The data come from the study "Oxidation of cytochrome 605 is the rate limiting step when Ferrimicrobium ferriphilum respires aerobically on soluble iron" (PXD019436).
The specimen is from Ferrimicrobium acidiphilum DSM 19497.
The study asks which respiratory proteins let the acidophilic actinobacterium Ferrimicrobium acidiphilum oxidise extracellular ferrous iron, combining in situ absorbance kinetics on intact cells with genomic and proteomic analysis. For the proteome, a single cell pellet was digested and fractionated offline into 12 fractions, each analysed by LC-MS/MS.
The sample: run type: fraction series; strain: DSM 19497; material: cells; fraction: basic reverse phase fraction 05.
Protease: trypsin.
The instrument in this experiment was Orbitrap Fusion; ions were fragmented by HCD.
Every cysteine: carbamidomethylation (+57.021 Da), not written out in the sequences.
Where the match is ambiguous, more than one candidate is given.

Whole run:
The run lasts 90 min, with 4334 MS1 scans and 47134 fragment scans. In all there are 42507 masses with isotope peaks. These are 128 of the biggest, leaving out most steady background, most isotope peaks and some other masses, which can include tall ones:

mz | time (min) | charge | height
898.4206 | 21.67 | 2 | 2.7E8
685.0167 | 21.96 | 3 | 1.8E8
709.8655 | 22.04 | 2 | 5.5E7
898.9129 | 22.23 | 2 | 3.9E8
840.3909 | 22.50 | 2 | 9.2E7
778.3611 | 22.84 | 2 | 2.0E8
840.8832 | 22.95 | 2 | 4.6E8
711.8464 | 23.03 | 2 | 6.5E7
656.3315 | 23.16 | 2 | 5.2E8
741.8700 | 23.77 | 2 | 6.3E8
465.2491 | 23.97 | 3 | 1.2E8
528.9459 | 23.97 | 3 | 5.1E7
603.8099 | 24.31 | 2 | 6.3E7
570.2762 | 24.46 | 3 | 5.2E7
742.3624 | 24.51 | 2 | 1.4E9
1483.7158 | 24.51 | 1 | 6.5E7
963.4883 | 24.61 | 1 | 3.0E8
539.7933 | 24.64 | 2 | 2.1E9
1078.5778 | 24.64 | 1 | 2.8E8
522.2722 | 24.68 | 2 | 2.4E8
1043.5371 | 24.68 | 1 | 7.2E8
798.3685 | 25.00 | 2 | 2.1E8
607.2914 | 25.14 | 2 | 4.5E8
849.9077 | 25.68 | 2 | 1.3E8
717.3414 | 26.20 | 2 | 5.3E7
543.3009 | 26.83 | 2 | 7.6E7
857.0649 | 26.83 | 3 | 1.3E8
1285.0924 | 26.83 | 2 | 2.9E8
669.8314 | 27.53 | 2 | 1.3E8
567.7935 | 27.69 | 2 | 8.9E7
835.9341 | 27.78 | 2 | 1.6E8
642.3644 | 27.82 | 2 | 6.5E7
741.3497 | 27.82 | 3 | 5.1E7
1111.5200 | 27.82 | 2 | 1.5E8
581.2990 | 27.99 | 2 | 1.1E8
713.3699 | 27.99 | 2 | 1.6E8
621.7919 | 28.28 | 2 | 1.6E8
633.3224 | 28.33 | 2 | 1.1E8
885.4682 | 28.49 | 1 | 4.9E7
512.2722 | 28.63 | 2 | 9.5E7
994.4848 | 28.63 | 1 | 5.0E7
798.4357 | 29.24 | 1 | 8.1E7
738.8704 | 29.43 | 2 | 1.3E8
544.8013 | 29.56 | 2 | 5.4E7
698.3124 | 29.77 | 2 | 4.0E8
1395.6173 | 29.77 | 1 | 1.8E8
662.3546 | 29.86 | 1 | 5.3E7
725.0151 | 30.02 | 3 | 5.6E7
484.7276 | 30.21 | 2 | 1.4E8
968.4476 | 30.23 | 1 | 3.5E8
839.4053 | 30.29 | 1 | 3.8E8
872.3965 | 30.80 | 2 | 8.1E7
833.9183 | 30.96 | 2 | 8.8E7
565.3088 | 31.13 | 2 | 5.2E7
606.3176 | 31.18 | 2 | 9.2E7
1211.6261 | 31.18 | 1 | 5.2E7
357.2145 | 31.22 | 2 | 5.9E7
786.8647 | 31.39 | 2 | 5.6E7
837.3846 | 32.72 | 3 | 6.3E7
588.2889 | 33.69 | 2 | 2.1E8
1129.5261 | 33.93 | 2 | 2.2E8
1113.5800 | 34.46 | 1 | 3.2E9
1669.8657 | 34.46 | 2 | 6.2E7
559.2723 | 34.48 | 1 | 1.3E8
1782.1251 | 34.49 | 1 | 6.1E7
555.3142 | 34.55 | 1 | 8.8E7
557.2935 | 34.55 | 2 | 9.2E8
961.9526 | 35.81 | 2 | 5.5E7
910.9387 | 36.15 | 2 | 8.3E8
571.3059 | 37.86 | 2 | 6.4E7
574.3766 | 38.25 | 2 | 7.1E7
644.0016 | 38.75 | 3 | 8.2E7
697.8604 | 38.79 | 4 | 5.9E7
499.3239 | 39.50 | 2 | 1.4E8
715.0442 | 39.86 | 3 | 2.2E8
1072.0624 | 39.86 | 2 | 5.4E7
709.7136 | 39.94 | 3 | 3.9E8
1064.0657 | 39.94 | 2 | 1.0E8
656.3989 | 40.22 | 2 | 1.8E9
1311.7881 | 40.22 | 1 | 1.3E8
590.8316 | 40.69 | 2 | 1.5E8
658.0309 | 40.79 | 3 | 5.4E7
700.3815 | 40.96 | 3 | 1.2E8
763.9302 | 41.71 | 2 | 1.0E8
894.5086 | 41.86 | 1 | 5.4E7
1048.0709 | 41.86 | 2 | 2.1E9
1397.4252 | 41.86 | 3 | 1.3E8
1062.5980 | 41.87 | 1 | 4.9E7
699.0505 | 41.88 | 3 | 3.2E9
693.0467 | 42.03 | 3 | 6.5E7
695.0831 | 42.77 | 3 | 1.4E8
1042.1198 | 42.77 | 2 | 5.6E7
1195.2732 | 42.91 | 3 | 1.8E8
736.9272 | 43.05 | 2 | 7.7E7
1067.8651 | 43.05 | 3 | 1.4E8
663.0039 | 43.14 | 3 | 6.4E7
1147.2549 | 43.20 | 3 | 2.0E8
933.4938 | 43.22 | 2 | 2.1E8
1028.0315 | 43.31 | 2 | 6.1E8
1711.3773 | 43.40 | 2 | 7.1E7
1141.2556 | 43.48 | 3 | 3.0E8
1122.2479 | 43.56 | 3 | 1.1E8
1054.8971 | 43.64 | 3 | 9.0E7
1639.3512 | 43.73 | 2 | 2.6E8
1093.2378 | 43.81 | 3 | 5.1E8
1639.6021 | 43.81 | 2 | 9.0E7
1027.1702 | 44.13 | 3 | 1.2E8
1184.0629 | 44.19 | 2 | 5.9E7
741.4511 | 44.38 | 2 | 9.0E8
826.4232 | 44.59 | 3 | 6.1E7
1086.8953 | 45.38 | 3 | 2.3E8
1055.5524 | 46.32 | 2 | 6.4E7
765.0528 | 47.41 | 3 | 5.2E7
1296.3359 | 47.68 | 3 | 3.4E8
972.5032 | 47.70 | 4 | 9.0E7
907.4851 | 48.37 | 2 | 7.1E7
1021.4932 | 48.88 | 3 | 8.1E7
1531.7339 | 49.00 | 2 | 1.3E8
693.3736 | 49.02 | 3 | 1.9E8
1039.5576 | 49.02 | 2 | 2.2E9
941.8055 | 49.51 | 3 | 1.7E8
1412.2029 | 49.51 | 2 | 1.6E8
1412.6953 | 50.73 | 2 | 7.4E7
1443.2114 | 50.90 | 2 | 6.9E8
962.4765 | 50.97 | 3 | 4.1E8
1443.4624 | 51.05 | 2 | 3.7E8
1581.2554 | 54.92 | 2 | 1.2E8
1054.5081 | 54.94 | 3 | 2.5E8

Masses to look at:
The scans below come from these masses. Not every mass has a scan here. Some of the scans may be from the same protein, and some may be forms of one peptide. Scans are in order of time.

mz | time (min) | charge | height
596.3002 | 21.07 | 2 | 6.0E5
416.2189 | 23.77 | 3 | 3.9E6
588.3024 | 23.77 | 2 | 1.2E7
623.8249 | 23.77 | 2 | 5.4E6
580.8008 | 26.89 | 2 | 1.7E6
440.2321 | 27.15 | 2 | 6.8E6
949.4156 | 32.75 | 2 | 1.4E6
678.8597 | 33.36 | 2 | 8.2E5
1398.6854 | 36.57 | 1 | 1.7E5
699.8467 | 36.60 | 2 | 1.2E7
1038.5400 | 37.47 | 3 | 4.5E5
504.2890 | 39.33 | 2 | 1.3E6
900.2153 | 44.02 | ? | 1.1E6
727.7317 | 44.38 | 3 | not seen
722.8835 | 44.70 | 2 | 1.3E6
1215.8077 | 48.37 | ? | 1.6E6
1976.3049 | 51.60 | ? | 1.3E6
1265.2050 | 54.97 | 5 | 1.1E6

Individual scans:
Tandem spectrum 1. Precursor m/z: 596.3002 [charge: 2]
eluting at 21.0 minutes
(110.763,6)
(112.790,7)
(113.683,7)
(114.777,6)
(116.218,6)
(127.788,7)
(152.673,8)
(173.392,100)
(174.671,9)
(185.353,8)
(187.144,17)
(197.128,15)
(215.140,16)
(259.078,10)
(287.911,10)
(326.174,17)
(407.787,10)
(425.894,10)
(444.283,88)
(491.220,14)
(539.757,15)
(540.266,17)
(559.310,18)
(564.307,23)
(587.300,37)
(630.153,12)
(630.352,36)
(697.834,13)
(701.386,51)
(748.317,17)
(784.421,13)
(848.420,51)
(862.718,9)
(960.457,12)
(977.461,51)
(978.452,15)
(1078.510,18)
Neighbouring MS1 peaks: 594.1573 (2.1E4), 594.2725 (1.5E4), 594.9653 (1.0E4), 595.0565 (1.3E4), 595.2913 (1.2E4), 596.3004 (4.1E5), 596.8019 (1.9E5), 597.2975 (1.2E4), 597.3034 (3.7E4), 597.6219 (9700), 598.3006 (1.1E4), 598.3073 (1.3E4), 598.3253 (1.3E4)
Ranking: {"LTEM(ox)AADPTVK": "99%"}
From: Putative enoyl-CoA hydratase echA8 (echA83, A0A0D8FVV3)
Interpreted peaks: y4 at 444.283; y9 at 977.461; y8 at 848.420; y7 at 701.386; precursor-18^2 at 587.300; y6 at 630.352; y10 at 1078.510; y5 at 559.310; b3-18 at 326.174; a2 at 187.144; b7 at 748.317; b2 at 215.140; y10^2 at 539.757; b2-18 at 197.128; b4 at 491.220; y8-64 at 784.421

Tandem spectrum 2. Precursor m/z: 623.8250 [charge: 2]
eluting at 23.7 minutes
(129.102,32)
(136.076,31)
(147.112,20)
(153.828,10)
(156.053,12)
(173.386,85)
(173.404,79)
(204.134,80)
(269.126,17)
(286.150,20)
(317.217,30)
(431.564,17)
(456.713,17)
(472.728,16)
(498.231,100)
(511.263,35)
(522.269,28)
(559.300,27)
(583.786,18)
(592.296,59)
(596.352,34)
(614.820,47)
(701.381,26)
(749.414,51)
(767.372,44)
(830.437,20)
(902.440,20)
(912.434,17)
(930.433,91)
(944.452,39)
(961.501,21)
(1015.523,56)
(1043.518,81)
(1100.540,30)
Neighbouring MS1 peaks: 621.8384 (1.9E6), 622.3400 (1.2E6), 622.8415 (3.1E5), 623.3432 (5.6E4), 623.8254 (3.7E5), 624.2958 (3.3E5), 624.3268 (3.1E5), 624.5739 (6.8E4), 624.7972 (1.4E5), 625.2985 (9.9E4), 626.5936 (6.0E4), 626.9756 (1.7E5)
Ranking: {"ERPDPATYIGK": "99%"}
From: GTPase HflX (hflX, A0A0D8FWB6)
Interpreted peaks: b4 at 498.231; b8 at 930.433; b9 at 1043.518; y2 at 204.134; a9 at 1015.523; y7 at 749.414; precursor-18^2 at 614.820; b7 at 767.372; y1-18 at 129.102; Y immonium at 136.076; y3 at 317.217; b10 at 1100.540; b9^2 at 522.269; y10^2 at 559.300; y9 at 961.501; y1 at 147.112; a8 at 902.440; b2 at 286.150; b8-18 at 912.434; b2-17 at 269.126; b8-18^2 at 456.713

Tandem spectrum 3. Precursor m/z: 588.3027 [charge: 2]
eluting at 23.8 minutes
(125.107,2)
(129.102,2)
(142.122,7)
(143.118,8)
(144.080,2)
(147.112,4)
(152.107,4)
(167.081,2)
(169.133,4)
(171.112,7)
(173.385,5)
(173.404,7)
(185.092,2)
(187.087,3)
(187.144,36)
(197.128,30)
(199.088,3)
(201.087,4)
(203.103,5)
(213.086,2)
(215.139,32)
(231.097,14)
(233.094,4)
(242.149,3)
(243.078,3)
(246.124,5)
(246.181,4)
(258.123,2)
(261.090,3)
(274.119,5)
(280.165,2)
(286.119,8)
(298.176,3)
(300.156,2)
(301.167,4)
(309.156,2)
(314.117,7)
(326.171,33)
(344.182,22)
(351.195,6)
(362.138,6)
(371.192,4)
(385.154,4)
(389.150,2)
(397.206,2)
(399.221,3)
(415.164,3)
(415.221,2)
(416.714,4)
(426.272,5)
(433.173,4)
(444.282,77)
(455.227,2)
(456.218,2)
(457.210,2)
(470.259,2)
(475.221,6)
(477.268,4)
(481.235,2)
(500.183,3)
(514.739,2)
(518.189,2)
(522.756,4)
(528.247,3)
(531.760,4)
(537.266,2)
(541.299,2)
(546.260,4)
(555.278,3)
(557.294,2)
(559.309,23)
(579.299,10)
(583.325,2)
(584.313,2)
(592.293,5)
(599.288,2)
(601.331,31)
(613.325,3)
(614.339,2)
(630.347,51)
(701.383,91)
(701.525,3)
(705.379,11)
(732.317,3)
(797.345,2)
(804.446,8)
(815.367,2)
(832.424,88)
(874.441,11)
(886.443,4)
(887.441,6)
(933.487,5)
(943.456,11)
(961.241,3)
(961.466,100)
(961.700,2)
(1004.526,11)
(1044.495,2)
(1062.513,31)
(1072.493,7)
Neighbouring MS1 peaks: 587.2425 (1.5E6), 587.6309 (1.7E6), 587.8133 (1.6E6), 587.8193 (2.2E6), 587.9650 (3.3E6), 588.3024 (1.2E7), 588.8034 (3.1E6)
Relative to scan 1, this peptide measures about 16.00 Da lighter. The peaks in common include that scan's b2, y4, y5, y6 and y7. Moved by the same mass: that scan's b4 to 475.221, b7 to 732.317, y8 to 832.424, y9 to 961.466, y10 to 1062.513.
Ranking: {"LTEMAADPTVK": "99%"}
From: Putative enoyl-CoA hydratase echA8 (echA83, A0A0D8FVV3)
Interpreted peaks: y9 at 961.466; y7 at 701.383; y8 at 832.424; y4 at 444.282; y6 at 630.347; a2 at 187.144; b3-18 at 326.171; b2 at 215.139; y10 at 1062.513; b2-18 at 197.128; y5 at 559.309; b3 at 344.182; TE internal at 231.097; y9-18 at 943.456; precursor-18^2 at 579.299; TEM internal at 362.138; y7^2 at 351.195; b4 at 475.221; TE-28 internal at 203.103; y4-18 at 426.272; TEMA internal at 433.173; y10^2 at 531.760; y1 at 147.112; y2 at 246.181; y10-18^2 at 522.756; y8^2 at 416.714; b5 at 546.260; EM-28 internal at 233.094; b5-18 at 528.247; y6-17 at 613.325; b7 at 732.317; EM internal at 261.090; PTV internal at 298.176; EM-18 internal at 243.078; y10-18 at 1044.495; DP internal at 213.086; y9^2 at 481.235; y5-18 at 541.299; y1-18 at 129.102; DP-28 internal at 185.092; PTV-18 internal at 280.165; MAAD internal at 389.150; b4-18 at 457.210; b6-18 at 599.288

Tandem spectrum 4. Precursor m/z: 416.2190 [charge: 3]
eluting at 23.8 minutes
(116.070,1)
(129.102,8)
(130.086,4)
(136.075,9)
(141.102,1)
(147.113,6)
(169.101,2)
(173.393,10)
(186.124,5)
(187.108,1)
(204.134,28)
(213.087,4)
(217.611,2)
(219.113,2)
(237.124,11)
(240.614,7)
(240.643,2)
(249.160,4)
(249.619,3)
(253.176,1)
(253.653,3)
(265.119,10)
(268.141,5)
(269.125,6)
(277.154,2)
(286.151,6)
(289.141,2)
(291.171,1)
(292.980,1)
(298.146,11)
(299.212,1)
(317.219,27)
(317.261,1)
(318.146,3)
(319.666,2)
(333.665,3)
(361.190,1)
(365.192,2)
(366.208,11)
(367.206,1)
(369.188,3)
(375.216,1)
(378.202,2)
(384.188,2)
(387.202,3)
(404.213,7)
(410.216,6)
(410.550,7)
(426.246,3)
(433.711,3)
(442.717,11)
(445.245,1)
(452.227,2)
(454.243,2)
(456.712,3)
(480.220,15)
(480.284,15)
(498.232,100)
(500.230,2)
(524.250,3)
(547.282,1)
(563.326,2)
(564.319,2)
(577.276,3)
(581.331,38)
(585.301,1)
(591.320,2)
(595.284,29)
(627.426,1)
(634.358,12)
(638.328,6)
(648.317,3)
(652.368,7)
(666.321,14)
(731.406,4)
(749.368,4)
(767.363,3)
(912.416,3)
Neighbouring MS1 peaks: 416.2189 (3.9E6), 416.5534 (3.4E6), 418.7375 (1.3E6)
The same neutral mass as scan 2, at another charge and at about the same time. Recurring here: scan 2's b2, b4, b7, y1, y2 and y3.
Ranking: {"ERPDPATYIGK": "99%"}
From: GTPase HflX (hflX, A0A0D8FWB6)
Interpreted peaks: b4 at 498.232; y5 at 581.331; b5 at 595.284; y2 at 204.134; y3 at 317.219; y4 at 480.284; b4-18 at 480.220; b6 at 666.321; y6-18 at 634.358; y7-18^2 at 366.208; b5^2 at 298.146; TY-28 internal at 237.124; TY internal at 265.119; Y immonium at 136.075; y1-18 at 129.102; precursor-18^3 M+1 at 410.550; b4-18^2 at 240.614; y6 at 652.368; b2-17 at 269.125; precursor-18^3 at 410.216; b2 at 286.151; a6 at 638.328; y1 at 147.113; y2-18 at 186.124; b2-18 at 268.141; YI-28 internal at 249.160; y7-18 at 731.406; y1-17 at 130.086; PD internal at 213.087; b5-18 at 577.276; b7 at 767.363; b4^2 at 249.619; b6-18 at 648.317; b8-18 at 912.416; b6^2 at 333.665; RPD internal at 369.188; b8-18^2 at 456.712; b7^2 at 384.188; y4^2 at 240.643; YI internal at 277.154; TYI internal at 378.202; b3-18 at 365.192; b5-18^2 at 289.141; y7^2 at 375.216; y5^2 at 291.171; y2-17 at 187.108

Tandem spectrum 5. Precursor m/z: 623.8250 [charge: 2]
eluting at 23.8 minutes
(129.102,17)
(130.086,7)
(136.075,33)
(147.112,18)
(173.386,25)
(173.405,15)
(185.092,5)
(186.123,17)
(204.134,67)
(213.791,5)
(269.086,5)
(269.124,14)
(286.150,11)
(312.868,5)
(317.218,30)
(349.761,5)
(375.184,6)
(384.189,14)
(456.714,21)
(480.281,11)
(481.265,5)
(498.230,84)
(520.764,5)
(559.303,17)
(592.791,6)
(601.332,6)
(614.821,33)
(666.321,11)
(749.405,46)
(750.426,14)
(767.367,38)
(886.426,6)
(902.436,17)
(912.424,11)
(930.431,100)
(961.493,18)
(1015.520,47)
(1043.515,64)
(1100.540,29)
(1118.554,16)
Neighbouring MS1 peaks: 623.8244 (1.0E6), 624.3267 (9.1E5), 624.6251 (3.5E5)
Same precursor as scan 2 and at about the same time. Recurring here: that scan's b8, b9, b10, y1, y2, y3, y9 and y10^2.
Ranking: {"ERPDPATYIGK": "99%"}
From: GTPase HflX (hflX, A0A0D8FWB6)
Interpreted peaks: b8 at 930.431; b4 at 498.230; y2 at 204.134; b9 at 1043.515; a9 at 1015.520; b7 at 767.367; Y immonium at 136.075; precursor-18^2 at 614.821; y3 at 317.218; b10 at 1100.540; b8-18^2 at 456.714; y1 at 147.112; y9 at 961.493; y10^2 at 559.303; y1-18 at 129.102; y2-18 at 186.123; a8 at 902.436; b7^2 at 384.189; b2-17 at 269.124; y4 at 480.281; b6 at 666.321; b8-18 at 912.424; b2 at 286.150; y1-17 at 130.086; b7-18^2 at 375.184

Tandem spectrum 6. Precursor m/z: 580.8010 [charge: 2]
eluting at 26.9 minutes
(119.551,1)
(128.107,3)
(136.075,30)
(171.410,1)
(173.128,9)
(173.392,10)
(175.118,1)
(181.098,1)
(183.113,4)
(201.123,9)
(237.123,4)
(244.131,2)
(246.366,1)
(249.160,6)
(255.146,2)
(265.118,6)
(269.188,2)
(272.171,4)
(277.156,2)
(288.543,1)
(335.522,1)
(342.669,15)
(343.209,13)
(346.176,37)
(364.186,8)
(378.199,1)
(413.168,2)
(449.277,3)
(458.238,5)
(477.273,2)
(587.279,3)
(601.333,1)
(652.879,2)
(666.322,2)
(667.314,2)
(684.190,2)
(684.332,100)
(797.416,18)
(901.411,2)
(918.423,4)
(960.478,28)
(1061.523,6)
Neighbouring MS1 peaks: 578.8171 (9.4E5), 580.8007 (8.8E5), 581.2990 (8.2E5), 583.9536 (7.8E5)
Ranking: {"VTYLPQ(deam)DAPR": "99%"}
From: Glucose-1-phosphate thymidylyltransferase (rmlA, A0A0D8FY68)
Interpreted peaks: y6 at 684.332; b3-18 at 346.176; Y immonium at 136.075; y8 at 960.478; y7 at 797.416; y6^2 at 342.669; y3 at 343.209; b2 at 201.123; a2 at 173.128; b3 at 364.186; YL-28 internal at 249.160; y9 at 1061.523; TY internal at 265.118; y4 at 458.238; b2-18 at 183.113; y2 at 272.171; TY-28 internal at 237.123; y5 at 587.279; a4 at 449.277; b4 at 477.273; PQ(deam)DA internal at 413.168; y6-18 at 666.322; y2-17 at 255.146; YL internal at 277.156; y1 at 175.118

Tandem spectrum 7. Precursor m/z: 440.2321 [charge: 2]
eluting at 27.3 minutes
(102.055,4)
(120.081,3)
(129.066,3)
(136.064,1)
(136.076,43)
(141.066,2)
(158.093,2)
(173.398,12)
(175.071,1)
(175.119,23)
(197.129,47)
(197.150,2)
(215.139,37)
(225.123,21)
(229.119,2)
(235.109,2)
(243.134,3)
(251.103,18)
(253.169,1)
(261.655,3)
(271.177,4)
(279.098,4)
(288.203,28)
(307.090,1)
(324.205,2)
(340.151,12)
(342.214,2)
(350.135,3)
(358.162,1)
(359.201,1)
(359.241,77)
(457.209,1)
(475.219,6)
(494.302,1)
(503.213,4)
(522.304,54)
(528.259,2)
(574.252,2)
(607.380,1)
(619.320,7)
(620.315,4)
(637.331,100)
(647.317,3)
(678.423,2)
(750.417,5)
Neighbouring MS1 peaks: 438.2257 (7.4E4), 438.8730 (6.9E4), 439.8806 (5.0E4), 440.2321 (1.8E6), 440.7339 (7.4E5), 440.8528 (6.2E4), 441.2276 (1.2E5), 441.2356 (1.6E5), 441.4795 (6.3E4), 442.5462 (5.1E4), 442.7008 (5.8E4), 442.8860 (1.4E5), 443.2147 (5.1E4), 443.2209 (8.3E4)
Ranking: {"ELDYALR": "99%"}
From: SnoaL-like domain protein (FEAC_10700, A0A0D8FV33)
Interpreted peaks: y5 at 637.331; y3 at 359.241; y4 at 522.304; Y immonium at 136.076; a2 at 215.139; y2 at 288.203; y1 at 175.119; b2-18 at 225.123; DY-28 internal at 251.103; b3-18 at 340.151; y5-18 at 619.320; y6 at 750.417; DY internal at 279.098; b4-18 at 503.213; y2-17 at 271.177; a1 at 102.055; y4^2 at 261.655; b2 at 243.134; DYA internal at 350.135; LD internal at 229.119; y3-17 at 342.214; y1-17 at 158.093; YA internal at 235.109; b5-18 at 574.252; b3 at 358.162

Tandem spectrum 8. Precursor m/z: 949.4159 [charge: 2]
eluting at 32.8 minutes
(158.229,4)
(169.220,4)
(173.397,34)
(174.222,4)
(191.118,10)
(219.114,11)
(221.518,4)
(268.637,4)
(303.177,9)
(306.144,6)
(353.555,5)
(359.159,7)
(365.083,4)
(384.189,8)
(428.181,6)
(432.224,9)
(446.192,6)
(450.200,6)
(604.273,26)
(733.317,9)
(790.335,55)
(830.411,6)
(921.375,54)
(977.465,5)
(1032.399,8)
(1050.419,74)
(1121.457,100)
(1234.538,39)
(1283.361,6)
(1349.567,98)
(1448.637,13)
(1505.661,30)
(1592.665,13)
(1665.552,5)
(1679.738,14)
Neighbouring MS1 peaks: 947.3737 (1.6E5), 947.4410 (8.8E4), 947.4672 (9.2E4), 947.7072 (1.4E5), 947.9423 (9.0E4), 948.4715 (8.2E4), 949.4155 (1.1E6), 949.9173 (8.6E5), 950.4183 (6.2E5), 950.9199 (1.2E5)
Ranking: {"AFSSGVDLAEMGEGDQ(deam)QR": "85%", "AFSSGVDLAEMGEGDQQ(deam)R": "10%"}
From: Putative enoyl-CoA hydratase echA8 (echA83, A0A0D8FVV3)
Interpreted peaks (best match): y10 at 1121.457; y12 at 1349.567; y9 at 1050.419; y7 at 790.335; y8 at 921.375; y11 at 1234.538; y14 at 1505.661; y5 at 604.273; y16 at 1679.738; y13 at 1448.637; b2 at 219.114; a2 at 191.118; y6 at 733.317; y3 at 432.224; y2 at 303.177; y9-18 at 1032.399; SGVD internal at 359.159; b9-18 at 830.411; b5 at 450.200; b3 at 306.144; b10 at 977.465

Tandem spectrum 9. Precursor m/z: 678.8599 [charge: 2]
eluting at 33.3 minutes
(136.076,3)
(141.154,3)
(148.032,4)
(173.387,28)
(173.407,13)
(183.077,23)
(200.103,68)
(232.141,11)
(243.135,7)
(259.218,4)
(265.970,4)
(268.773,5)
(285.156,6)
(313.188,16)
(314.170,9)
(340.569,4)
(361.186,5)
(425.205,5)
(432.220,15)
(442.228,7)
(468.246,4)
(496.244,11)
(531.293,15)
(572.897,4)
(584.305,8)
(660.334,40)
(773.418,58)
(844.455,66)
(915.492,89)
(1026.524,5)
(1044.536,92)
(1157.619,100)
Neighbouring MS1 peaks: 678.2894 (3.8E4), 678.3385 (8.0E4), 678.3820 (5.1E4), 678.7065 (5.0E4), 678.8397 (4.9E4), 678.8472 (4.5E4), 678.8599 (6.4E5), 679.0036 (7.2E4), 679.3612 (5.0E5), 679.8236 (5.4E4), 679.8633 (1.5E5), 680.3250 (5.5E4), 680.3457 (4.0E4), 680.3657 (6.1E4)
Ranking: {"AQLEAAIEVAEGR": "99%"}
From: Phenylalanine--tRNA ligase alpha subunit (pheS, A0A0D8FTR1)
Interpreted peaks: y11 at 1157.619; y10 at 1044.536; y9 at 915.492; b2 at 200.103; y8 at 844.455; y7 at 773.418; y6 at 660.334; b2-17 at 183.077; b3 at 313.188; y5 at 531.293; y4 at 432.220; b5-17 at 496.244; y2 at 232.141; LEA internal at 314.170; b6 at 584.305; b4 at 442.228; LE internal at 243.135; y10-18 at 1026.524; y3 at 361.186; b4-17 at 425.205

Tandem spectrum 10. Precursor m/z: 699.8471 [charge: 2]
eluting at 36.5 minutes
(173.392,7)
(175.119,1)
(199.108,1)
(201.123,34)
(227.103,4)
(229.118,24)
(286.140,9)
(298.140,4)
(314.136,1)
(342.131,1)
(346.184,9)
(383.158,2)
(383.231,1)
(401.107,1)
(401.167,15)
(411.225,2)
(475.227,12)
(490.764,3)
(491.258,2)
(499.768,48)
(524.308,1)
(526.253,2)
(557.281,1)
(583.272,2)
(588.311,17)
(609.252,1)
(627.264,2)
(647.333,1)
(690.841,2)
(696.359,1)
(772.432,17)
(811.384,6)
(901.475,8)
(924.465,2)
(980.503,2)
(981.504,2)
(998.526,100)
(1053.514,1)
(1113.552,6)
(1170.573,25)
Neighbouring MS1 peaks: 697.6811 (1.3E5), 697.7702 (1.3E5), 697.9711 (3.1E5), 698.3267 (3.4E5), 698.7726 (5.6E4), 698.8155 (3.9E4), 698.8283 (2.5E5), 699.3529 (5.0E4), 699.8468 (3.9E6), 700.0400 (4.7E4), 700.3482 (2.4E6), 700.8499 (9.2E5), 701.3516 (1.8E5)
Ranking: {"DLGDPEALLEGNR": "99%"}
From: Glucose-1-phosphate thymidylyltransferase (rmlA, A0A0D8FY68)
Interpreted peaks: y9 at 998.526; y9^2 at 499.768; a2 at 201.123; y11 at 1170.573; b2 at 229.118; y5 at 588.311; y7 at 772.432; b4 at 401.167; y4 at 475.227; b3 at 286.140; y3 at 346.184; y8 at 901.475; y10 at 1113.552; b8 at 811.384; PE internal at 227.103; PEA internal at 298.140; y9-18^2 at 490.764; y9-17 at 981.504; b9 at 924.465; PEAL internal at 411.225; precursor-18^2 at 690.841; b6 at 627.264; y9-17^2 at 491.258; b4-18 at 383.158; y10^2 at 557.281; y1 at 175.119; DPE internal at 342.131; PE-28 internal at 199.108; b6-18 at 609.252; PEALL internal at 524.308; b10 at 1053.514

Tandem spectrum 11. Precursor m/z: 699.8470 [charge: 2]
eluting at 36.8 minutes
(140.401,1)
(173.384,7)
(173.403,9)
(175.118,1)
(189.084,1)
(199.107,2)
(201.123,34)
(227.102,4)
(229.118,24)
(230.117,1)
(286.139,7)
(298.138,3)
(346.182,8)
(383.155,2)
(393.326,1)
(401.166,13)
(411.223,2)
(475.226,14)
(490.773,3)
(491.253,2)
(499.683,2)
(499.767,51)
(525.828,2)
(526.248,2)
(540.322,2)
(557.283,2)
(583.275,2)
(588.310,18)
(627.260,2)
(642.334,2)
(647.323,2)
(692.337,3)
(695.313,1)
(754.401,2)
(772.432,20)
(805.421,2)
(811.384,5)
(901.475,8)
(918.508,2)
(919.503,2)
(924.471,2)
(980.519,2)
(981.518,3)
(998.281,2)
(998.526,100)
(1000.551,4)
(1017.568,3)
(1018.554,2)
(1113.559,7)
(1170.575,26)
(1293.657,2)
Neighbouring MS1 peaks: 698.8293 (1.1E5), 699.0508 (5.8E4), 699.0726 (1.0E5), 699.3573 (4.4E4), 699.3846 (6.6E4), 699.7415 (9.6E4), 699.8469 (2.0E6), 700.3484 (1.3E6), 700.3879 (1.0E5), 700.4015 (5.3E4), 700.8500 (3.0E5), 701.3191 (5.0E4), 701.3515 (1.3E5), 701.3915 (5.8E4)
Same precursor as scan 10 and at about the same time. Shared peaks include scan 10's y5, y7, y8, y9, y9^2, y10, y10^2 and y11.
Ranking: {"DLGDPEALLEGNR": "99%"}
From: Glucose-1-phosphate thymidylyltransferase (rmlA, A0A0D8FY68)
Interpreted peaks: y9 at 998.526; y9^2 at 499.767; a2 at 201.123; y11 at 1170.575; b2 at 229.118; y7 at 772.432; y5 at 588.310; y4 at 475.226; b4 at 401.166; y8 at 901.475; y3 at 346.182; b3 at 286.139; y10 at 1113.559; b8 at 811.384; PE internal at 227.102; PEA internal at 298.138; PEAL internal at 411.223; b9 at 924.471; y9-17^2 at 491.253; b4-18 at 383.155; y9-18 at 980.519; b6 at 627.260; PE-28 internal at 199.107; y12^2 at 642.334; y10^2 at 557.283; y1 at 175.118

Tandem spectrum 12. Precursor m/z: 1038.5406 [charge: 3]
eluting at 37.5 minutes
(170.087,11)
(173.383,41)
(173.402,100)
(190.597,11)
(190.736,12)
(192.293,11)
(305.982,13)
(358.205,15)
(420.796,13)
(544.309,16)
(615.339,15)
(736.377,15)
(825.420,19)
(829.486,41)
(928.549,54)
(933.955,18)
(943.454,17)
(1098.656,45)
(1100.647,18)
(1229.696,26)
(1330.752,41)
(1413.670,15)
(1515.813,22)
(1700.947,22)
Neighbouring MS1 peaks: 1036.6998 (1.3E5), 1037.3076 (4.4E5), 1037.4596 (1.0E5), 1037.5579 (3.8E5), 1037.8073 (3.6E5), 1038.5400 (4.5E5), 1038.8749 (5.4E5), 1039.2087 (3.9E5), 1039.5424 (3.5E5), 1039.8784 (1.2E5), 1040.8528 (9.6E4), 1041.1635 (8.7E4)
Ranking: {"QYHLTTVLNAGSQGQGQTMGIVTLASVNPK": "90%"}
From: Pseudomonalisin (pcp3, A0A0D8FWC4)
Interpreted peaks: y9 at 928.549; y11 at 1098.656; y8 at 829.486; y13 at 1330.752; y12 at 1229.696; y15 at 1515.813; b7-18 at 825.420; b18-18^2 at 933.955; y5 at 544.309; y3 at 358.205; y6 at 615.339

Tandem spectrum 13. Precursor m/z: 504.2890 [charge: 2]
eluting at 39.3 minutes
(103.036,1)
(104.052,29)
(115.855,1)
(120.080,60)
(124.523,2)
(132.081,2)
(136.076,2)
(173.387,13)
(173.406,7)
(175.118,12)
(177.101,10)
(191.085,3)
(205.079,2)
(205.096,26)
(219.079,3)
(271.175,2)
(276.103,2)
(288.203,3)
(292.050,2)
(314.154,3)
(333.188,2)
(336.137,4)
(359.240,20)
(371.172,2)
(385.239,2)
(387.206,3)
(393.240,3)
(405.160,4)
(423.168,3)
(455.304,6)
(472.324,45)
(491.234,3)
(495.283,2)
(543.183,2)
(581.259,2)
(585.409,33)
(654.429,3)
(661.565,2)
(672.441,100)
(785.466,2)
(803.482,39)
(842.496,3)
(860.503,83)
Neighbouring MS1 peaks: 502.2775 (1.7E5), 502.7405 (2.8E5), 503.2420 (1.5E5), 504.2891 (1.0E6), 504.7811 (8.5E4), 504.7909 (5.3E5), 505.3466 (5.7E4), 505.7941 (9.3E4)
Ranking: {"FGMSLLAIR": "99%"}
From: Leucine/isoleucine/valine transporter permease subunit (FEAC_28870, A0A0D8FR04)
Interpreted peaks: y6 at 672.441; y8 at 860.503; F immonium at 120.080; y4 at 472.324; y7 at 803.482; y5 at 585.409; M immonium at 104.052; b2 at 205.096; y3 at 359.240; y1 at 175.118; a2 at 177.101; y4-17 at 455.304; b3 at 336.137; b4-18 at 405.160; MS internal at 219.079; y2 at 288.203; b4 at 423.168; y6-18 at 654.429; y8-18 at 842.496; MS-28 internal at 191.085; y7-18^2 at 393.240; y2-17 at 271.175; y7-18 at 785.466; precursor-18^2 at 495.283; GMS internal at 276.103

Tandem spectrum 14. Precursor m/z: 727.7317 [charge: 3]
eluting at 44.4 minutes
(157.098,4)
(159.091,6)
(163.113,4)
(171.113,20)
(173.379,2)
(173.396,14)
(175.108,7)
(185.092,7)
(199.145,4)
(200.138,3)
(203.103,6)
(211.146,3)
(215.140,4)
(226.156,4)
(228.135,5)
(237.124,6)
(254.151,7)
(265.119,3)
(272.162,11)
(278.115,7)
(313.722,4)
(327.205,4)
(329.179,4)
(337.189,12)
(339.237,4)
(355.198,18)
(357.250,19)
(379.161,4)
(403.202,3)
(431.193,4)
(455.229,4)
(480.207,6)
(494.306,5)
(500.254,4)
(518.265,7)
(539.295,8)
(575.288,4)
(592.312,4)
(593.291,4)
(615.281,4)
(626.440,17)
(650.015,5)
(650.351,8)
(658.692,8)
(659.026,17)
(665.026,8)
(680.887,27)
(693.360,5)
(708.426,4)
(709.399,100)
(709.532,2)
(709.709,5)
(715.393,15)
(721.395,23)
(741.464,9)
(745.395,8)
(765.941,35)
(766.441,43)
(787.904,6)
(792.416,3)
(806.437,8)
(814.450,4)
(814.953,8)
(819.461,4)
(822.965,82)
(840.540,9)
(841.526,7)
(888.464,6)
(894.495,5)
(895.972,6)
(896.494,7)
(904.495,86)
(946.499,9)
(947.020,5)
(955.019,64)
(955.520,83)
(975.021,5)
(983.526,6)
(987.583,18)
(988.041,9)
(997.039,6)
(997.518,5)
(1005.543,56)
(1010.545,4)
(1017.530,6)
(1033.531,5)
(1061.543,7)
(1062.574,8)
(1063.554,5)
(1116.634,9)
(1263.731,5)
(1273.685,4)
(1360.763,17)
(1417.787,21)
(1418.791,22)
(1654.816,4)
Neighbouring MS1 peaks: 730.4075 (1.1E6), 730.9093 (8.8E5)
Ranking: {"GLTTYNLGPFEFVDRLPLK via the M+1 peak": "99%"}
From: 2,3,4,5-tetrahydropyridine-2,6-dicarboxylate N-succinyltransferase (dapD, A0A0D8FWR3)
Interpreted peaks: y12^2 at 709.399; y15^2 at 904.495; y16^2 M+1 at 955.520; y14^2 at 822.965; y16^2 at 955.019; y17^2 at 1005.543; y13^2 M+1 at 766.441; y13^2 at 765.941; y11^2 at 680.887; precursor-18^3 at 721.395; y12 M+1 at 1418.791; y12 at 1417.787; b2 at 171.113; y3 at 357.250; b4-18 at 355.198; y5 at 626.440; y11 at 1360.763; b3 at 272.162; y9 at 1116.634; y6 at 741.464; y16-17^2 at 946.499; y7 at 840.540; y14-17^2 M+1 at 814.953; b7-18 at 745.395; TT-28 internal at 175.108; b5-18 at 518.265; TT-18 internal at 185.092; YN internal at 278.115; b3-18 at 254.151; TT internal at 203.103; TY-28 internal at 237.124; y15-17^2 at 895.972; y17-17^2 at 997.039; TTYN internal at 480.207; b18^2 at 1017.530; y8^2 at 494.306; NL internal at 228.135; TYN internal at 379.161; y14-17^2 at 814.450; GPFE internal at 431.193; y5^2 at 313.722; LT internal at 215.140; TY internal at 265.119; LP internal at 211.146; NL-28 internal at 200.138

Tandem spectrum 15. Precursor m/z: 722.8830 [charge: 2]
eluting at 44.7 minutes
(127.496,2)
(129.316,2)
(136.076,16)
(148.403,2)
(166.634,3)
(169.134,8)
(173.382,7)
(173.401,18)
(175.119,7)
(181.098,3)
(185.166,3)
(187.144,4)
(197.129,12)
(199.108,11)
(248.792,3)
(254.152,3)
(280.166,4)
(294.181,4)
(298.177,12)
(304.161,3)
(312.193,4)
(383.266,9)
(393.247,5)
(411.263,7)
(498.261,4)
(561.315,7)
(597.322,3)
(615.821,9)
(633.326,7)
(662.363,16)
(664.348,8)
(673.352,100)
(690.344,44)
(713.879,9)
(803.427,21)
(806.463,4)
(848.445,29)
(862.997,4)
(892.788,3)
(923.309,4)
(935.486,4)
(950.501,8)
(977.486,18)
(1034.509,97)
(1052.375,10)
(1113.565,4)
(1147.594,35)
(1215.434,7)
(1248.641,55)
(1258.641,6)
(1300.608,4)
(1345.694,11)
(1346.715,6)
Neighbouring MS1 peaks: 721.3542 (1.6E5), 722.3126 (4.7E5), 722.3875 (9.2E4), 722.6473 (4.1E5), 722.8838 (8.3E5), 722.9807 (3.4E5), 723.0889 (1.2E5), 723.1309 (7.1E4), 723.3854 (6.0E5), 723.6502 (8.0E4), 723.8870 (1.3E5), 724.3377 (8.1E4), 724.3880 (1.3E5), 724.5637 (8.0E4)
Ranking: {"VPTIGEWTSWLR": "99%"}
From: Diaminopimelate decarboxylase (lysA, A0A0D8FWR6)
Interpreted peaks: y11^2 at 673.352; y8 at 1034.509; y10 at 1248.641; y9 at 1147.594; y6 at 848.445; y7 at 977.486; y5 at 662.363; b2 at 197.129; b3 at 298.177; y11 at 1345.694; PT internal at 199.108; y10-18^2 at 615.821; precursor-18^2 at 713.879; a4 at 383.266; a2 at 169.134; y11-18^2 at 664.348; b4 at 411.263; y4 at 561.315; y1 at 175.119; b4-18 at 393.247; PTI internal at 312.193; b3-18 at 280.166; PTIGE internal at 498.261; PTI-18 internal at 294.181; b6 at 597.322; PT-18 internal at 181.098
Looks chimeric with: YEDDDDIGEYFLGSIEER (3+), giving y2 at 304.161; y5 at 633.326; y6 at 690.344; y7 at 803.427; y8 at 950.501; b9 at 1052.375; y9 at 1113.565; b10 at 1215.434

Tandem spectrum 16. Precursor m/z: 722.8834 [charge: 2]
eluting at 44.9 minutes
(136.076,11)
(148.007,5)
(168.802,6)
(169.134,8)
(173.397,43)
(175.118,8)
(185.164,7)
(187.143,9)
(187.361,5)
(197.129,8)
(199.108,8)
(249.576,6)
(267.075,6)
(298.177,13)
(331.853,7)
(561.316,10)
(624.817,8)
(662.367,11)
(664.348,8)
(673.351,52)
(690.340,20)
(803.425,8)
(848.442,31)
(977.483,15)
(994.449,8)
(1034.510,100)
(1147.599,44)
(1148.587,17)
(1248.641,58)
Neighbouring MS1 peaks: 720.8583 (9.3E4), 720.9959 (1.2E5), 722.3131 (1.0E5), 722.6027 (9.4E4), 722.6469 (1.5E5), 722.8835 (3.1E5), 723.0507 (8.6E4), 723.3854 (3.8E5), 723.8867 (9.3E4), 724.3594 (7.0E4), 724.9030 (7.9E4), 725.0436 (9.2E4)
The same precursor as scan 15 and at about the same time. Recurring here: that scan's y4, y5, y6, y7, y8, y9, y10 and y11^2.
Ranking: {"VPTIGEWTSWLR": "99%"}
From: Diaminopimelate decarboxylase (lysA, A0A0D8FWR6)
Interpreted peaks: y8 at 1034.510; y10 at 1248.641; y11^2 at 673.351; y9 at 1147.599; y6 at 848.442; y7 at 977.483; b3 at 298.177; y5 at 662.367; y4 at 561.316; a2 at 169.134; y1 at 175.118; y10^2 at 624.817; b2 at 197.129; PT internal at 199.108; y11-18^2 at 664.348

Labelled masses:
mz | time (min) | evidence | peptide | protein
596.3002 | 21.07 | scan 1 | LTEM(ox)AADPTVK | echA83
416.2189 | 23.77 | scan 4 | ERPDPATYIGK | hflX
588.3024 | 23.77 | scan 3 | LTEMAADPTVK | echA83
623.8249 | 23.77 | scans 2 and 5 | ERPDPATYIGK | hflX
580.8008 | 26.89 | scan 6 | VTYLPQ(deam)DAPR | rmlA
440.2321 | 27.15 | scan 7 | ELDYALR | SnoaL-like domain protein (A0A0D8FV33)
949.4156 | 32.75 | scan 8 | AFSSGVDLAEMGEGDQ(deam)QR (site uncertain) | echA83
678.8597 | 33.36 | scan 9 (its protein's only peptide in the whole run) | AQLEAAIEVAEGR | pheS (rests on one peptide)
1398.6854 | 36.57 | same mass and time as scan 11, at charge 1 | DLGDPEALLEGNR | rmlA
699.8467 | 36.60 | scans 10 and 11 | DLGDPEALLEGNR | rmlA
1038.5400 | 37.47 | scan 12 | QYHLTTVLNAGSQGQGQTMGIVTLASVNPK | pcp3
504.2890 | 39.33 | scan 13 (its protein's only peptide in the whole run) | FGMSLLAIR | Leucine/isoleucine/valine transporter permease subunit (A0A0D8FR04) (rests on one peptide)
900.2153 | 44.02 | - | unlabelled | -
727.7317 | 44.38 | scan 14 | GLTTYNLGPFEFVDRLPLK via the M+1 peak | dapD
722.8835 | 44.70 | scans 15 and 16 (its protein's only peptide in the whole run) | VPTIGEWTSWLR | lysA (rests on one peptide)
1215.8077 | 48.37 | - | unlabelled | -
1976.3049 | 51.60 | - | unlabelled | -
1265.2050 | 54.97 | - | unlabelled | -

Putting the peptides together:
- Scans 1, 3 and 8: 2 peptides of Putative enoyl-CoA hydratase echA8 (echA83, A0A0D8FVV3). These scans cover residues 40-50 and 61-78 of its 260 residues.
- Scans 6, 10 and 11: 2 peptides of Glucose-1-phosphate thymidylyltransferase (rmlA, A0A0D8FY68). These scans cover residues 74-83 and 222-234 of its 355 residues.